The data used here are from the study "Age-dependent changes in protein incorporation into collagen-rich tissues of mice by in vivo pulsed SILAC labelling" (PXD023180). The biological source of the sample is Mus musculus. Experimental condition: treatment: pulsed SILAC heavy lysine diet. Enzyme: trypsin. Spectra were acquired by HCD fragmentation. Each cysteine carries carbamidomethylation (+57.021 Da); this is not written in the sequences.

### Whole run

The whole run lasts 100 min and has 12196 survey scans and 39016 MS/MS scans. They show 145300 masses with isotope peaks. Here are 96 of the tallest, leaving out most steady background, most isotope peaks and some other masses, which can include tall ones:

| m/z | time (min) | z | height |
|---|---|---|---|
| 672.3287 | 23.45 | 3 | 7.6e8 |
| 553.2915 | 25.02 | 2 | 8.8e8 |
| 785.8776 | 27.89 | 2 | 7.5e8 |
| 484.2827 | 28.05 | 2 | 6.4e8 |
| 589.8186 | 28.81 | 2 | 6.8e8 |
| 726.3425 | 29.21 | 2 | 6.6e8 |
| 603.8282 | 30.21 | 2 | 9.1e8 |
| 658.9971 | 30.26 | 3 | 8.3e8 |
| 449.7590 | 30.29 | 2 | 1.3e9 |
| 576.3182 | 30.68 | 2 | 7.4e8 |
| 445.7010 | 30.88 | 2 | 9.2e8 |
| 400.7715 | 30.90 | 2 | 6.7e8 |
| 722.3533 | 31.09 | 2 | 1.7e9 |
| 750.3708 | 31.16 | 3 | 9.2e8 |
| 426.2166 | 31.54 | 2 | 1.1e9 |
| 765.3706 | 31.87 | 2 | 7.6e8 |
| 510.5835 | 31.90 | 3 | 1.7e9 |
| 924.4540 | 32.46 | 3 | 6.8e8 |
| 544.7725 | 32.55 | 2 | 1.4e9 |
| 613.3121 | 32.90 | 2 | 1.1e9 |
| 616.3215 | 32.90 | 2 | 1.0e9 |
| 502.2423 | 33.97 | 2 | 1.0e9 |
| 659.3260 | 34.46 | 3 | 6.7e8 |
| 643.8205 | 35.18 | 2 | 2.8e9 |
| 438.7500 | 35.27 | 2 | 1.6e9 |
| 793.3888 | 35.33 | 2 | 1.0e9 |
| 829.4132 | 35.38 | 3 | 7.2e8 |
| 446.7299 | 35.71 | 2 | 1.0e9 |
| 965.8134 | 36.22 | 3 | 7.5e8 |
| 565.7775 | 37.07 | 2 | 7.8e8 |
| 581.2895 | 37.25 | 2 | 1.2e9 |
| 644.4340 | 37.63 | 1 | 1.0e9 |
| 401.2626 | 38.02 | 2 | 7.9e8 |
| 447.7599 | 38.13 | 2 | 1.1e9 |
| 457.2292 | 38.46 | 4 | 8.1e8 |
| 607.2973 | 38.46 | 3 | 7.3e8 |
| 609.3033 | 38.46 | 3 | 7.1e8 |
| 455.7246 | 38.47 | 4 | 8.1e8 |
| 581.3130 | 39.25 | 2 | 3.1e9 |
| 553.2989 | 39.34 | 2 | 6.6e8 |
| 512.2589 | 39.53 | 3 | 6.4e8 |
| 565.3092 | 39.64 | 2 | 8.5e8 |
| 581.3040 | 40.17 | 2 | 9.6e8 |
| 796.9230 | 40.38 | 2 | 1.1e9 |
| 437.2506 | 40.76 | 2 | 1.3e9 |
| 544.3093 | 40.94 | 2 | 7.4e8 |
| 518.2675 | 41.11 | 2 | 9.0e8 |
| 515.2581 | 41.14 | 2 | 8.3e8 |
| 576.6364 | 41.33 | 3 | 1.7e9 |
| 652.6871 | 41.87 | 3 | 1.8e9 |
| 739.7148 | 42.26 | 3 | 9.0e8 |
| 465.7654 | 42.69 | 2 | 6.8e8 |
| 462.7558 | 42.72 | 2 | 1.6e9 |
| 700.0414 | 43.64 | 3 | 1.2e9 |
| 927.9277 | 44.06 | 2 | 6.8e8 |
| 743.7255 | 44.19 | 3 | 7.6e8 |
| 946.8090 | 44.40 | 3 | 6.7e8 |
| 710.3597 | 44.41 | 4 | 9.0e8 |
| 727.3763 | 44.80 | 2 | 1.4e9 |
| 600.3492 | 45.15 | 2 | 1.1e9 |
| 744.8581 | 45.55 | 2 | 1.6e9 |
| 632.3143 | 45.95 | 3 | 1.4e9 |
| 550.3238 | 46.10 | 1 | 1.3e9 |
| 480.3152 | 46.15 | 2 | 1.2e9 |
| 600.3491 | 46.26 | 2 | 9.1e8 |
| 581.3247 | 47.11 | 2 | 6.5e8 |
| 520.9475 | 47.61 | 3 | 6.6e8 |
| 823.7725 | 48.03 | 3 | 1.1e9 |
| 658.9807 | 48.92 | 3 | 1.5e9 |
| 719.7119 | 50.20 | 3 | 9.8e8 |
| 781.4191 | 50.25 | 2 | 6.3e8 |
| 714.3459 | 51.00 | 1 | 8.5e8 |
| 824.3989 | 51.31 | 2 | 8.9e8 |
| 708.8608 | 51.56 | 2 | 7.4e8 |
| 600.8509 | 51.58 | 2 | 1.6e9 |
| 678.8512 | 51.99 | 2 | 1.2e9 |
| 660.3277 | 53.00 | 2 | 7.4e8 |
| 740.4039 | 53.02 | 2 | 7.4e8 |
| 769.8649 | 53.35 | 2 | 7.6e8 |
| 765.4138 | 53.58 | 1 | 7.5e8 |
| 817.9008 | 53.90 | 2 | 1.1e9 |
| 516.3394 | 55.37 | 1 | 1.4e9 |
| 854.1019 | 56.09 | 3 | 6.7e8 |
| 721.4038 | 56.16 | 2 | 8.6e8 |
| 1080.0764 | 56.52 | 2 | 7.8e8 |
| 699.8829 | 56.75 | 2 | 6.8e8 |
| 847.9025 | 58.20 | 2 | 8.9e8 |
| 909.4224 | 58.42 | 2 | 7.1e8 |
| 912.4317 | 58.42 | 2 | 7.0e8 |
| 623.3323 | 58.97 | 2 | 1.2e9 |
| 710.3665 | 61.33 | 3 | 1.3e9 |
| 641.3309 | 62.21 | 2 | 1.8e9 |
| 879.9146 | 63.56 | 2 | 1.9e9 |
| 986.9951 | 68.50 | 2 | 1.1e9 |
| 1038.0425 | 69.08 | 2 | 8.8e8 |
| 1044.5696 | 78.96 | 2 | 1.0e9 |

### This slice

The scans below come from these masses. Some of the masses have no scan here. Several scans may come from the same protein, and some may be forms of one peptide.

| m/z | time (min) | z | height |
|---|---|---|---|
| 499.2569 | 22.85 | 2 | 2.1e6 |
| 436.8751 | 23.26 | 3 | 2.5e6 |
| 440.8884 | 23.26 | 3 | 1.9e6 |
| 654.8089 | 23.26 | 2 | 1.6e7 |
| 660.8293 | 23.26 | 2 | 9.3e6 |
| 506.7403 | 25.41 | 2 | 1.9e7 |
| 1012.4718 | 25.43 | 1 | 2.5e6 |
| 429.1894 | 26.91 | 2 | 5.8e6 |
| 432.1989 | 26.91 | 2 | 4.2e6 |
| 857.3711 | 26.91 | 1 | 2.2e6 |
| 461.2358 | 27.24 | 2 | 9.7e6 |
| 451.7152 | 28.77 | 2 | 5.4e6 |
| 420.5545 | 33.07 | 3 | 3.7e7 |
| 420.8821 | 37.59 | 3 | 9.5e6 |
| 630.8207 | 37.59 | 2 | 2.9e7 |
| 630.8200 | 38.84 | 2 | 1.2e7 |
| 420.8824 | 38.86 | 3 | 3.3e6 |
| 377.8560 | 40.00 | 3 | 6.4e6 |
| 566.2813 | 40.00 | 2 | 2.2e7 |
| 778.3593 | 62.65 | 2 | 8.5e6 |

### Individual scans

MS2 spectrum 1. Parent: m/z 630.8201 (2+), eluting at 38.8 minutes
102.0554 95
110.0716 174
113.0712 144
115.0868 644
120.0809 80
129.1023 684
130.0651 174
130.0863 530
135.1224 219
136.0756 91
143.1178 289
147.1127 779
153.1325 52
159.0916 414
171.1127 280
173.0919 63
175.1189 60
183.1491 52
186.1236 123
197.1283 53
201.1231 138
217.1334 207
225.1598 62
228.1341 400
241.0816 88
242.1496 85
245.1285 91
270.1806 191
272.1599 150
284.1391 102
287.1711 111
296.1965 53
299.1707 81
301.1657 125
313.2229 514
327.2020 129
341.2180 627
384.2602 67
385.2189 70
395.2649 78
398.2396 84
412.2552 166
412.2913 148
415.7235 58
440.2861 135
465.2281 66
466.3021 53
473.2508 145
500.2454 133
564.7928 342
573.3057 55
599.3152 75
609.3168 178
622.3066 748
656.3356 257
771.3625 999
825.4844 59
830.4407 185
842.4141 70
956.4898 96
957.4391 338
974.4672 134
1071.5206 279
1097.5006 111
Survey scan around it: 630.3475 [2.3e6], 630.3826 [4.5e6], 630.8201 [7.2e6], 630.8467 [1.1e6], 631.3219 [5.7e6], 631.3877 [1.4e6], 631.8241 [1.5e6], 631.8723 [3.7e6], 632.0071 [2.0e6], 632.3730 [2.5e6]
Fragment matches: 129.1023 is y1-H2O | 130.0863 is y1-NH3 | 147.1127 is y1 | 159.0916 is immonium W | 201.1231 is a2 | 287.1711 is y2-NH3 | 385.2189 is b3 | 473.2508 is y3-NH3 | 500.2454 is b4 | 564.7928 is y9-NH3^2+ | 573.3057 is y9^2+ | 599.3152 is b5 | 622.3066 is precursor-NH3^2+ | 656.3356 is b6 | 771.3625 is b7 | 957.4391 is b8 | 1097.5006 is b9-NH3
Potential peptides:
#1 DLRDVGDWR[+0.9840]K, 0.90
Source protein: Troponin I, fast skeletal muscle (Tnni2, P13412)

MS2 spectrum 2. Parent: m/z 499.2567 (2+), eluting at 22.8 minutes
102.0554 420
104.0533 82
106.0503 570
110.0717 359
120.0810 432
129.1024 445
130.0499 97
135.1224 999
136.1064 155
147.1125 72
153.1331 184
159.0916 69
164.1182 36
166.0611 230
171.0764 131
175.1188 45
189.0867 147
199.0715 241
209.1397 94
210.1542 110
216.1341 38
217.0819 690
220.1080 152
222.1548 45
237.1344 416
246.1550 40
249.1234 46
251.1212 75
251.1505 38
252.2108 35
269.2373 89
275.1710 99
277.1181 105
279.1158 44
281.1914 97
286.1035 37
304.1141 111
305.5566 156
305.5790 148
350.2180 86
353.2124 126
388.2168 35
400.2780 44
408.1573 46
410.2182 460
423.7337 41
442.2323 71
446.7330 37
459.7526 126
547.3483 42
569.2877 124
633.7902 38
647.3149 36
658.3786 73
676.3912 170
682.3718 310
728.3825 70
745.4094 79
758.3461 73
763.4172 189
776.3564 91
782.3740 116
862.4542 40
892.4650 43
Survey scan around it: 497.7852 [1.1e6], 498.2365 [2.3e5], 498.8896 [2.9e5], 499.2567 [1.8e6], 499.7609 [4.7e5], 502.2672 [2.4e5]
Fragment matches: 102.0554 is immonium E | 104.0533 is immonium M | 106.0503 is y1 | 120.0810 is immonium F | 217.0819 is y2-H2O | 252.2108 is b2-NH3 | 269.2373 is b2 | 304.1141 is y3-H2O | 400.2780 is b3 | 408.1573 is internal-MFE | 446.7330 is b7^2+ | 547.3483 is b4 | 658.3786 is b5-H2O | 676.3912 is b5 | 745.4094 is b6-H2O | 763.4172 is b6 | 892.4650 is b7
Potential peptides:
#1 K[+6.0201]K[+6.0201]MFESES, 0.99
Source protein: Troponin I, fast skeletal muscle (Tnni2, P13412)

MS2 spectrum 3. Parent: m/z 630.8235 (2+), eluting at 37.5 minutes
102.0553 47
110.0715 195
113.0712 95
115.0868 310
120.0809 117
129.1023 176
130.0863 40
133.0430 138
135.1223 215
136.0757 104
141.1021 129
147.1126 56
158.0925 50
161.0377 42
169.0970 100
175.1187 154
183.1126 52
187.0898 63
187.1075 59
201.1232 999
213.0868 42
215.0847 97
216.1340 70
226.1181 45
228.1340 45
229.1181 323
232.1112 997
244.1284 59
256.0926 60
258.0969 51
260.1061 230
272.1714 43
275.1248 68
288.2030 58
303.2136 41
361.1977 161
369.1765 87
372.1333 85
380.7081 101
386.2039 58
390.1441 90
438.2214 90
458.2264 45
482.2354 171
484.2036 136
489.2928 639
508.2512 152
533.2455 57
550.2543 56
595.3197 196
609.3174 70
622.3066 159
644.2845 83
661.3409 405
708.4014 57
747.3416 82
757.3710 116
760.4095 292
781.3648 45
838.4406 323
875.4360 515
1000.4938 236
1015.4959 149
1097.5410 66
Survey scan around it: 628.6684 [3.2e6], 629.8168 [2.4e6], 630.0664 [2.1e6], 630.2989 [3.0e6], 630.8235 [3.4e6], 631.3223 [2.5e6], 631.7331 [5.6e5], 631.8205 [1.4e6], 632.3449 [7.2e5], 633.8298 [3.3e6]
Fragment matches: 129.1023 is y1-H2O | 130.0863 is y1-NH3 | 147.1126 is y1 | 201.1232 is a2 | 229.1181 is b2 | 303.2136 is y2 | 369.1765 is b3-NH3 | 380.7081 is y6^2+ | 386.2039 is b3 | 438.2214 is y7^2+ | 484.2036 is b4-NH3 | 489.2928 is y3 | 508.2512 is y8-NH3^2+ | 622.3066 is precursor-NH3^2+ | 661.3409 is y5 | 760.4095 is y6 | 875.4360 is y7 | 1015.4959 is y8-NH3
Potential peptides:
#1 DLR[+0.9840]DVGDWRK, 0.90
Source protein: Troponin I, fast skeletal muscle (Tnni2, P13412)

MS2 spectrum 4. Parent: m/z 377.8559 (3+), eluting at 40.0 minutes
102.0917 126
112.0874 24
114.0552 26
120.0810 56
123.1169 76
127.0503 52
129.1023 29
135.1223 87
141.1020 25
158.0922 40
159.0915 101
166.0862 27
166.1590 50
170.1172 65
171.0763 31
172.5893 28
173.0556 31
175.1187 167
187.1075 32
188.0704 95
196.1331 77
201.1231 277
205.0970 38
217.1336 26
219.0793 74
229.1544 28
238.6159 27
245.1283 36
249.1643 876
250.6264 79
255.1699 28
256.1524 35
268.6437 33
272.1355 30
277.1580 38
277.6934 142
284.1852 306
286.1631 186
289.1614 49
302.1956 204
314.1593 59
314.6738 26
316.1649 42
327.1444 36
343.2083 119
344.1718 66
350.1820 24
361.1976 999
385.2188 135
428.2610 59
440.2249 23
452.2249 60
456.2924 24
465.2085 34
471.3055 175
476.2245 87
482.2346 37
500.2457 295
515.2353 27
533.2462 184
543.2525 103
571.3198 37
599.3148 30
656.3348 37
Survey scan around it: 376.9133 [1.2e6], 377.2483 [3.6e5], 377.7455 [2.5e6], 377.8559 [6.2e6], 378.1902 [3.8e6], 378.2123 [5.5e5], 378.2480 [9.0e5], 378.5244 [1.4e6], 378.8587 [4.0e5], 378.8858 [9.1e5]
Compared with scan 1, this peptide measures about 129.08 Da lighter. Shared peaks include that scan's b3, b4, b5 and b6.
Fragment matches: 112.0874 is immonium R-NH3 | 158.0922 is y1-NH3 | 159.0915 is immonium W | 172.5893 is y2-NH3^2+ | 173.0556 is internal-GD | 175.1187 is y1 | 201.1231 is a2 | 238.6159 is y3^2+ | 250.6264 is b4^2+ | 272.1355 is internal-RD | 344.1718 is y2-NH3 | 361.1976 is y2 | 385.2188 is b3 | 452.2249 is y7^2+ | 476.2245 is y3 | 482.2346 is b4-H2O | 500.2457 is b4 | 515.2353 is y4-H2O | 533.2462 is y4 | 571.3198 is a5 | 599.3148 is b5 | 656.3348 is b6
Potential peptides:
#1 DLRDVGDWR, 0.99
Source protein: Troponin I, fast skeletal muscle (Tnni2, P13412)

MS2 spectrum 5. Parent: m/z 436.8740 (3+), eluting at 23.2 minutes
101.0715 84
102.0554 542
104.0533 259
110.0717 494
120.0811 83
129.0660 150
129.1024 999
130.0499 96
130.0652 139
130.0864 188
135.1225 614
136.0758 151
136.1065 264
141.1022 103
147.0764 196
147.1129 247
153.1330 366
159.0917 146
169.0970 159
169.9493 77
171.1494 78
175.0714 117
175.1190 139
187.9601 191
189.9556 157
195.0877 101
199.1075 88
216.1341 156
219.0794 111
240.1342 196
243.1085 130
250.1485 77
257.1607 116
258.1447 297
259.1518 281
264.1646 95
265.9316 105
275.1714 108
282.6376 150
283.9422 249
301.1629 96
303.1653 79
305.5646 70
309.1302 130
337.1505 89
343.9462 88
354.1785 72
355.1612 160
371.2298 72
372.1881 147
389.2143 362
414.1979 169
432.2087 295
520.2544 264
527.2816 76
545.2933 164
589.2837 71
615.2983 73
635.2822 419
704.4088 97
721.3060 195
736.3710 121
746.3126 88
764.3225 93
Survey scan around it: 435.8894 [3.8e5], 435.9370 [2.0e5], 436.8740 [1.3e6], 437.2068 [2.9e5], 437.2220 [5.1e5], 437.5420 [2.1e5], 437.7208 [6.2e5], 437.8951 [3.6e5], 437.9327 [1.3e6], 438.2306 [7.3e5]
Fragment matches: 101.0715 is immonium Q | 102.0554 is immonium E | 104.0533 is immonium M | 129.1024 is y1-H2O | 130.0864 is y1-NH3 | 147.0764 is a2 | 147.1129 is y1 | 175.0714 is b2 | 257.1607 is y2-H2O | 258.1447 is y2-NH3 | 275.1714 is y2 | 303.1653 is b3 | 371.2298 is internal-KEL | 372.1881 is y3-NH3 | 389.2143 is y3 | 414.1979 is b4-H2O | 432.2087 is b4 | 520.2544 is y4 | 527.2816 is b5-H2O | 545.2933 is b5 | 635.2822 is y5 | 746.3126 is y6-H2O | 764.3225 is y6
Potential peptides:
#1 SSKELEDMNQK, 0.99
Source protein: Troponin I, fast skeletal muscle (Tnni2, P13412)

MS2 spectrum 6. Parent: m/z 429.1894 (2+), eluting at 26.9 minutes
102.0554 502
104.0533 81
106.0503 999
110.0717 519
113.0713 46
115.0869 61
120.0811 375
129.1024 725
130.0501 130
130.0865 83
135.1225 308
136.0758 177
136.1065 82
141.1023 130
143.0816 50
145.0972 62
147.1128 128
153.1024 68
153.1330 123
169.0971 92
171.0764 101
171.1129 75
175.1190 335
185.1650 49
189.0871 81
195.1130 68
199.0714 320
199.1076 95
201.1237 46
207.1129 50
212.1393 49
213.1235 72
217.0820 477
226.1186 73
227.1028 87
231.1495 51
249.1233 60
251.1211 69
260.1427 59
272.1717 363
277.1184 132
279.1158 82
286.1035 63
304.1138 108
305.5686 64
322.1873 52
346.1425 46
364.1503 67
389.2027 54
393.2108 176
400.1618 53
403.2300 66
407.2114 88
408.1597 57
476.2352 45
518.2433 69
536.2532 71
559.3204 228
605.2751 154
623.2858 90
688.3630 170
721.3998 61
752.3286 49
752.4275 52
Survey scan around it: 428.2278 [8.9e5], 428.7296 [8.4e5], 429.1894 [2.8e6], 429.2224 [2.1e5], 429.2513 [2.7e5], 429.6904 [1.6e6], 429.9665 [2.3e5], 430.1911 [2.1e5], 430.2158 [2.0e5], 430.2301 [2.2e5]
Compared with scan 2, the neutral mass is about 140.13 Da lighter. Shared peaks include scan 2's y1. Shifted by that mass: scan 2's b3 to 260.1427 (b2 here), b4 to 407.2114 (b3 here), b5 to 536.2532 (b4 here), b6 to 623.2858 (b5 here), b7 to 752.3286 (b6 here).
Fragment matches: 102.0554 is immonium E | 104.0533 is immonium M | 106.0503 is y1 | 120.0811 is immonium F | 217.0820 is y2-H2O | 260.1427 is b2 | 304.1138 is y3-H2O | 346.1425 is internal-FES-H2O | 364.1503 is internal-FES | 389.2027 is b3-H2O | 407.2114 is b3 | 408.1597 is internal-MFE | 518.2433 is b4-H2O | 536.2532 is b4 | 605.2751 is b5-H2O | 623.2858 is b5 | 752.3286 is b6
Potential peptides:
#1 KMFESES, 0.95
Source protein: Troponin I, fast skeletal muscle (Tnni2, P13412)

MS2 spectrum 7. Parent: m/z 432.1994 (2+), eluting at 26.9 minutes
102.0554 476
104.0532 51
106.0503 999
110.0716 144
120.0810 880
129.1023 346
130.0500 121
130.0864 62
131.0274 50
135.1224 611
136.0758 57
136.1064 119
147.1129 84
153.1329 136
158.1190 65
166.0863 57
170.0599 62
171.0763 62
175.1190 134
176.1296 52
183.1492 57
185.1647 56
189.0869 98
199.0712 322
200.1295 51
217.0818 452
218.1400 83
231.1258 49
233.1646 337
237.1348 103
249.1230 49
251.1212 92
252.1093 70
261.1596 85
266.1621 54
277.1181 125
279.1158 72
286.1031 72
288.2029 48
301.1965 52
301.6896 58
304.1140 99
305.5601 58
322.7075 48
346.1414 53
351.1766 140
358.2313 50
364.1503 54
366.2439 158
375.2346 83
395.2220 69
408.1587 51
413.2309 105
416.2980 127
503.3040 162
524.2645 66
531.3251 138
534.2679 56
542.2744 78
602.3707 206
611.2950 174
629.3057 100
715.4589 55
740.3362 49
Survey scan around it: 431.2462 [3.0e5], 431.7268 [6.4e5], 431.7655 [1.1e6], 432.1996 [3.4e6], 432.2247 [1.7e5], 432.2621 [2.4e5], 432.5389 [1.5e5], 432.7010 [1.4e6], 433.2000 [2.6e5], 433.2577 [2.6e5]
Against scan 6, this peptide measures about 6.02 Da heavier. Recurring here: scan 6's y1. Moved by the same mass: scan 6's b2 to 266.1621, b3 to 413.2309, b4 to 542.2744, b5 to 629.3057.
Fragment matches: 102.0554 is immonium E | 104.0532 is immonium M | 106.0503 is y1 | 120.0810 is immonium F | 217.0818 is y2-H2O | 266.1621 is b2 | 304.1140 is y3-H2O | 346.1414 is internal-FES-H2O | 364.1503 is internal-FES | 395.2220 is b3-H2O | 408.1587 is internal-MFE | 413.2309 is b3 | 524.2645 is b4-H2O | 542.2744 is b4 | 611.2950 is b5-H2O | 629.3057 is b5 | 740.3362 is b6-H2O
Potential peptides:
#1 K[+6.0201]MFESES, 0.99
Source protein: Troponin I, fast skeletal muscle (Tnni2, P13412)

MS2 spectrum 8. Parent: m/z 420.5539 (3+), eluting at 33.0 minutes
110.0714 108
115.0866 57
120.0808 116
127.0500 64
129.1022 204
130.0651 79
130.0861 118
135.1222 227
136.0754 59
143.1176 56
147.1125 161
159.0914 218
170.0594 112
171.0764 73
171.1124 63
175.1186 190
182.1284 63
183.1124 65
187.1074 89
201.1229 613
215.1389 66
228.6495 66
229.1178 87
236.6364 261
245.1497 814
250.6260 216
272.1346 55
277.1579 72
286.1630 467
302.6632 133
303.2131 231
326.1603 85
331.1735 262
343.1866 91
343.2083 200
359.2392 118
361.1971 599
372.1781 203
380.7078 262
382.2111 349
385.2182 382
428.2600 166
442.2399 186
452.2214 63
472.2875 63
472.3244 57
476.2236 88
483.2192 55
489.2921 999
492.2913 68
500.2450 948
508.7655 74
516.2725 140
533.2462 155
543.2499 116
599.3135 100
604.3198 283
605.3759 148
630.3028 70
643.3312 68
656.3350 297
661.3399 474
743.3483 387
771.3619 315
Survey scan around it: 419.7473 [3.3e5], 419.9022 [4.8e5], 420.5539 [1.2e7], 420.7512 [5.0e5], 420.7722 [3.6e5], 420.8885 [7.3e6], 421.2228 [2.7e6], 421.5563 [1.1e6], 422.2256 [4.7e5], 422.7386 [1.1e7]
Against scan 1, this peptide measures about 0.99 Da lighter. Shared peaks include that scan's b3, b4, b5, b6, b7 and y1.
Fragment matches: 129.1022 is y1-H2O | 130.0861 is y1-NH3 | 147.1125 is y1 | 159.0914 is immonium W | 201.1229 is a2 | 229.1178 is b2 | 236.6364 is y3-NH3^2+ | 245.1497 is y3^2+ | 250.6260 is b4^2+ | 272.1346 is internal-RD | 302.6632 is y4^2+ | 303.2131 is y2 | 331.1735 is y5^2+ | 343.1866 is internal-WR | 380.7078 is y6^2+ | 382.2111 is y9^3+ | 385.2182 is b3 | 483.2192 is b4-NH3 | 489.2921 is y3 | 500.2450 is b4 | 516.2725 is y8^2+ | 599.3135 is b5 | 604.3198 is y4 | 643.3312 is y5-H2O | 656.3350 is b6 | 661.3399 is y5 | 771.3619 is b7
Potential peptides:
#1 DLRDVGDWRK, 0.99
Source protein: Troponin I, fast skeletal muscle (Tnni2, P13412)

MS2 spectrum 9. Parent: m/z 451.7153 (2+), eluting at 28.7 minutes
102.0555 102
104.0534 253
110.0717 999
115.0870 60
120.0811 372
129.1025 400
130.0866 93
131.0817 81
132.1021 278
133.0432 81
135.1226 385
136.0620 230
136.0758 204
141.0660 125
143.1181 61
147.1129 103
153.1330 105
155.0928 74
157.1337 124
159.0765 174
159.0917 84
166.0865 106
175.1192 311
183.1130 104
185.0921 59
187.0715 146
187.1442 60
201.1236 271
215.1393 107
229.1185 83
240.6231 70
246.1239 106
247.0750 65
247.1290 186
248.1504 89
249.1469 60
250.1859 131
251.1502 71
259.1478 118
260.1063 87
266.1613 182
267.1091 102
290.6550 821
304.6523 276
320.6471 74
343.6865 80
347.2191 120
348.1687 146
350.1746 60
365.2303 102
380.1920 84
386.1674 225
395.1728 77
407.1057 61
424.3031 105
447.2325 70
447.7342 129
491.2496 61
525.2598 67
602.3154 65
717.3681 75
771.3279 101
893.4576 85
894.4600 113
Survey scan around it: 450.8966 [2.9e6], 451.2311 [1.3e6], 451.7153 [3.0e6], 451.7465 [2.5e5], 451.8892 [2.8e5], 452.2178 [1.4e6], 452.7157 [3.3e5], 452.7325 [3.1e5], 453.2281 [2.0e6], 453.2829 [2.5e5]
Fragment matches: 104.0534 is immonium M | 110.0717 is immonium H | 132.1021 is y1 | 133.0432 is immonium C(cam) | 229.1185 is y2-H2O | 247.1290 is y2 | 248.1504 is b2-H2O | 266.1613 is b2 | 347.2191 is b3-H2O | 365.2303 is b3 | 386.1674 is b6^2+ | 407.1057 is internal-CMD | 525.2598 is b4 | 771.3279 is b6
Potential peptides:
#1 HKVCMDL, 0.95
Source protein: Troponin I, fast skeletal muscle (Tnni2, P13412)

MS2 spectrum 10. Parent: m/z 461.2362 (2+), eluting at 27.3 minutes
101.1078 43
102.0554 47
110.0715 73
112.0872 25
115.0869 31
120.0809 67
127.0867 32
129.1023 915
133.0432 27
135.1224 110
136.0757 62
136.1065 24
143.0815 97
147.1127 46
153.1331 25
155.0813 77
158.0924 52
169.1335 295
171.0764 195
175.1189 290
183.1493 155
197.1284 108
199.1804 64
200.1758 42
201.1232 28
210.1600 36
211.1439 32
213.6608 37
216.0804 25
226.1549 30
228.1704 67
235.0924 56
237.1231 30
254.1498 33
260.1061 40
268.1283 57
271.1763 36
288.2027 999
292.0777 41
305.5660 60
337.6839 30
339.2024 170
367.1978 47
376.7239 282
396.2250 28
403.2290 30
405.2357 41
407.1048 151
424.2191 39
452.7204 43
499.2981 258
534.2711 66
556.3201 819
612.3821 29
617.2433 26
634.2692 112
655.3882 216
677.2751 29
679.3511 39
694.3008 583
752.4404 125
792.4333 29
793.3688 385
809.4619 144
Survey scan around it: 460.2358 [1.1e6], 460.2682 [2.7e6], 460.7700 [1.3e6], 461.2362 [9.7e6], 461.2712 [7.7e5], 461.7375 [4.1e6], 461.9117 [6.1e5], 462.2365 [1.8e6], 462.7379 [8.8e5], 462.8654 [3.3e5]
Fragment matches: 101.1078 is a1 | 112.0872 is immonium R-NH3 | 133.0432 is immonium C(cam) | 158.0924 is y1-NH3 | 175.1189 is y1 | 200.1758 is a2 | 210.1600 is b2-H2O | 211.1439 is b2-NH3 | 228.1704 is b2 | 271.1763 is y2-NH3 | 288.2027 is y2 | 403.2290 is y3 | 407.1048 is internal-CMD | 452.7204 is precursor-NH3^2+ | 534.2711 is y4 | 617.2433 is b5-NH3 | 634.2692 is b5 | 677.2751 is y5-NH3 | 694.3008 is y5 | 793.3688 is y6
Potential peptides:
#1 KVCMDLR, 0.99
Source protein: Troponin I, fast skeletal muscle (Tnni2, P13412)

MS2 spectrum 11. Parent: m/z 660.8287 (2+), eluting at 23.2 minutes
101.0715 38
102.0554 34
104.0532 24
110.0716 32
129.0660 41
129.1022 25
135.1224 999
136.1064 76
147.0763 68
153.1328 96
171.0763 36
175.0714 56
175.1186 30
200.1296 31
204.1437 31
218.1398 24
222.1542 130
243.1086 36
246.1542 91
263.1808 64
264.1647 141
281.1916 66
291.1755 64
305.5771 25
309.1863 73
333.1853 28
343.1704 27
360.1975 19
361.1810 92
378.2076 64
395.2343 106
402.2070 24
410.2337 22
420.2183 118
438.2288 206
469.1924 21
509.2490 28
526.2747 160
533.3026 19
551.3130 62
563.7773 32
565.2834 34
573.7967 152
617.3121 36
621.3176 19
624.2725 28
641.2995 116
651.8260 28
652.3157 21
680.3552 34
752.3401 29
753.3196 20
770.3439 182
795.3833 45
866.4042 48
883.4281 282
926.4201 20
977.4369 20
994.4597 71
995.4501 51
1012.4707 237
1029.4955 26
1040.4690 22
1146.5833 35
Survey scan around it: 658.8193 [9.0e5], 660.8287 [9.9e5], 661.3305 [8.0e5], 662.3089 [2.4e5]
Fragment matches: 101.0715 is immonium Q | 102.0554 is immonium E | 104.0532 is immonium M | 135.1224 is y1-H2O | 136.1064 is y1-NH3 | 147.0763 is a2 | 153.1328 is y1 | 175.0714 is b2 | 204.1437 is internal-SK[+6.0201]-H2O | 222.1542 is internal-SK[+6.0201] | 243.1086 is internal-NQ | 263.1808 is y2-H2O | 264.1647 is y2-NH3 | 281.1916 is y2 | 291.1755 is b3-H2O | 309.1863 is b3 | 378.2076 is y3-NH3 | 395.2343 is y3 | 410.2337 is a4 | 420.2183 is b4-H2O | 438.2288 is b4 | 509.2490 is y4-NH3 | 526.2747 is y4 | 533.3026 is b5-H2O | 551.3130 is b5 | 565.2834 is y9-NH3^2+ | 573.7967 is y9^2+ | 617.3121 is y10^2+ | 624.2725 is y5-NH3 | 641.2995 is y5 | 651.8260 is precursor-H2O^2+ | 652.3157 is precursor-NH3^2+ | 680.3552 is b6 | 752.3401 is y6-H2O | 753.3196 is y6-NH3 | 770.3439 is y6 | 795.3833 is b7 | 866.4042 is y7-NH3 | 883.4281 is y7 | 926.4201 is b8 | 994.4597 is y8-H2O | 995.4501 is y8-NH3 | 1012.4707 is y8 | 1040.4690 is b9 | 1146.5833 is y9
Potential peptides:
#1 SSK[+6.0201]ELEDMNQK[+6.0201], 0.99
Source protein: Troponin I, fast skeletal muscle (Tnni2, P13412)

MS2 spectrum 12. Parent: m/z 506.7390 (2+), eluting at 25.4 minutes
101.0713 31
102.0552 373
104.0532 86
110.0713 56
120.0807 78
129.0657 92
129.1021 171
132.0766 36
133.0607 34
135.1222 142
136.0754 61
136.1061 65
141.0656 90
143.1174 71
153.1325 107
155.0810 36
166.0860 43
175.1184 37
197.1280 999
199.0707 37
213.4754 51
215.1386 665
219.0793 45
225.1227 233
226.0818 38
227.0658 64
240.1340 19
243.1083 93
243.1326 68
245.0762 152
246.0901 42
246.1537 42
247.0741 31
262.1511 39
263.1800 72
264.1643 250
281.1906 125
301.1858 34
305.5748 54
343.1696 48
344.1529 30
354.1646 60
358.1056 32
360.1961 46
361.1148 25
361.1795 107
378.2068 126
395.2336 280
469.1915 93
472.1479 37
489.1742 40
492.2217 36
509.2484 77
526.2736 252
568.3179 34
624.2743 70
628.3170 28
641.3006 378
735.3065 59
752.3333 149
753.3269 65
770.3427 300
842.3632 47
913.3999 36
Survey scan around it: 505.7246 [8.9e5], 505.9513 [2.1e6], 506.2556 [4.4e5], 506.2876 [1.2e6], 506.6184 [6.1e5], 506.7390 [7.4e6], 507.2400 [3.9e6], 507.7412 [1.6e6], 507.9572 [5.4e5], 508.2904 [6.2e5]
Against scan 11, the neutral mass is about 308.18 Da lighter. Recurring here: that scan's y1, y2, y3, y4, y5 and y6. Shifted by that mass: scan 11's b5 to 243.1326 (b2 here).
Fragment matches: 101.0713 is immonium Q | 102.0552 is a1 | 104.0532 is immonium M | 135.1222 is y1-H2O | 136.1061 is y1-NH3 | 153.1325 is y1 | 215.1386 is a2 | 219.0793 is internal-DM-CO | 225.1227 is b2-H2O | 227.0658 is internal-ED-H2O | 243.1083 is internal-NQ | 243.1326 is b2 | 245.0762 is internal-ED | 246.0901 is internal-MN | 247.0741 is internal-DM | 263.1800 is y2-H2O | 264.1643 is y2-NH3 | 281.1906 is y2 | 354.1646 is b3-H2O | 361.1148 is internal-DMN | 378.2068 is y3-NH3 | 395.2336 is y3 | 469.1915 is b4-H2O | 489.1742 is internal-DMNQ | 509.2484 is y4-NH3 | 526.2736 is y4 | 624.2743 is y5-NH3 | 641.3006 is y5 | 752.3333 is y6-H2O | 770.3427 is y6
Potential peptides:
#1 ELEDMNQK[+6.0201], 0.99
Source protein: Troponin I, fast skeletal muscle (Tnni2, P13412)

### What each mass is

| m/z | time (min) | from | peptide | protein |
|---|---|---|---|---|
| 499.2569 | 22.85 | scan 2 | K[+6.0201]K[+6.0201]MFESES | Tnni2 |
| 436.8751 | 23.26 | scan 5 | SSKELEDMNQK | Tnni2 |
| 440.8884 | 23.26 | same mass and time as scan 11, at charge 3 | SSK[+6.0201]ELEDMNQK[+6.0201] | Tnni2 |
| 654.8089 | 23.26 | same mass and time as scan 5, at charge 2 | SSKELEDMNQK | Tnni2 |
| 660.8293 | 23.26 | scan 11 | SSK[+6.0201]ELEDMNQK[+6.0201] | Tnni2 |
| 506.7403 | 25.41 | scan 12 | ELEDMNQK[+6.0201] | Tnni2 |
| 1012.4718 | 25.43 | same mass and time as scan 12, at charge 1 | ELEDMNQK[+6.0201] | Tnni2 |
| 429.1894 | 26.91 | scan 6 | KMFESES | Tnni2 |
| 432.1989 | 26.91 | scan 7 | K[+6.0201]MFESES | Tnni2 |
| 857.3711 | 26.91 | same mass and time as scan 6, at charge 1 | KMFESES | Tnni2 |
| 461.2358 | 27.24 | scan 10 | KVCMDLR | Tnni2 |
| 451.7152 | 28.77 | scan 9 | HKVCMDL | Tnni2 |
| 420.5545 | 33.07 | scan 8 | DLRDVGDWRK | Tnni2 |
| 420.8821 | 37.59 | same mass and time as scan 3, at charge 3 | DLR[+0.9840]DVGDWRK | Tnni2 |
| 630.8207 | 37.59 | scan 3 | DLR[+0.9840]DVGDWRK | Tnni2 |
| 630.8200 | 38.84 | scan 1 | DLRDVGDWR[+0.9840]K | Tnni2 |
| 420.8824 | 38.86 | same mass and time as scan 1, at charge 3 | DLRDVGDWR[+0.9840]K | Tnni2 |
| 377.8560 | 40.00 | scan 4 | DLRDVGDWR | Tnni2 |
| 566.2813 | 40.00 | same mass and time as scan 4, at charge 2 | DLRDVGDWR | Tnni2 |
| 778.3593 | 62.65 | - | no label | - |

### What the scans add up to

- Scans 1, 2, 3, 4, 5, 6, 7, 8, 9, 10, 11 and 12: 8 peptides of Troponin I, fast skeletal muscle (Tnni2, P13412). These scans cover residues 89-99, 131-138, 154-163 and 175-182 of its 182 residues.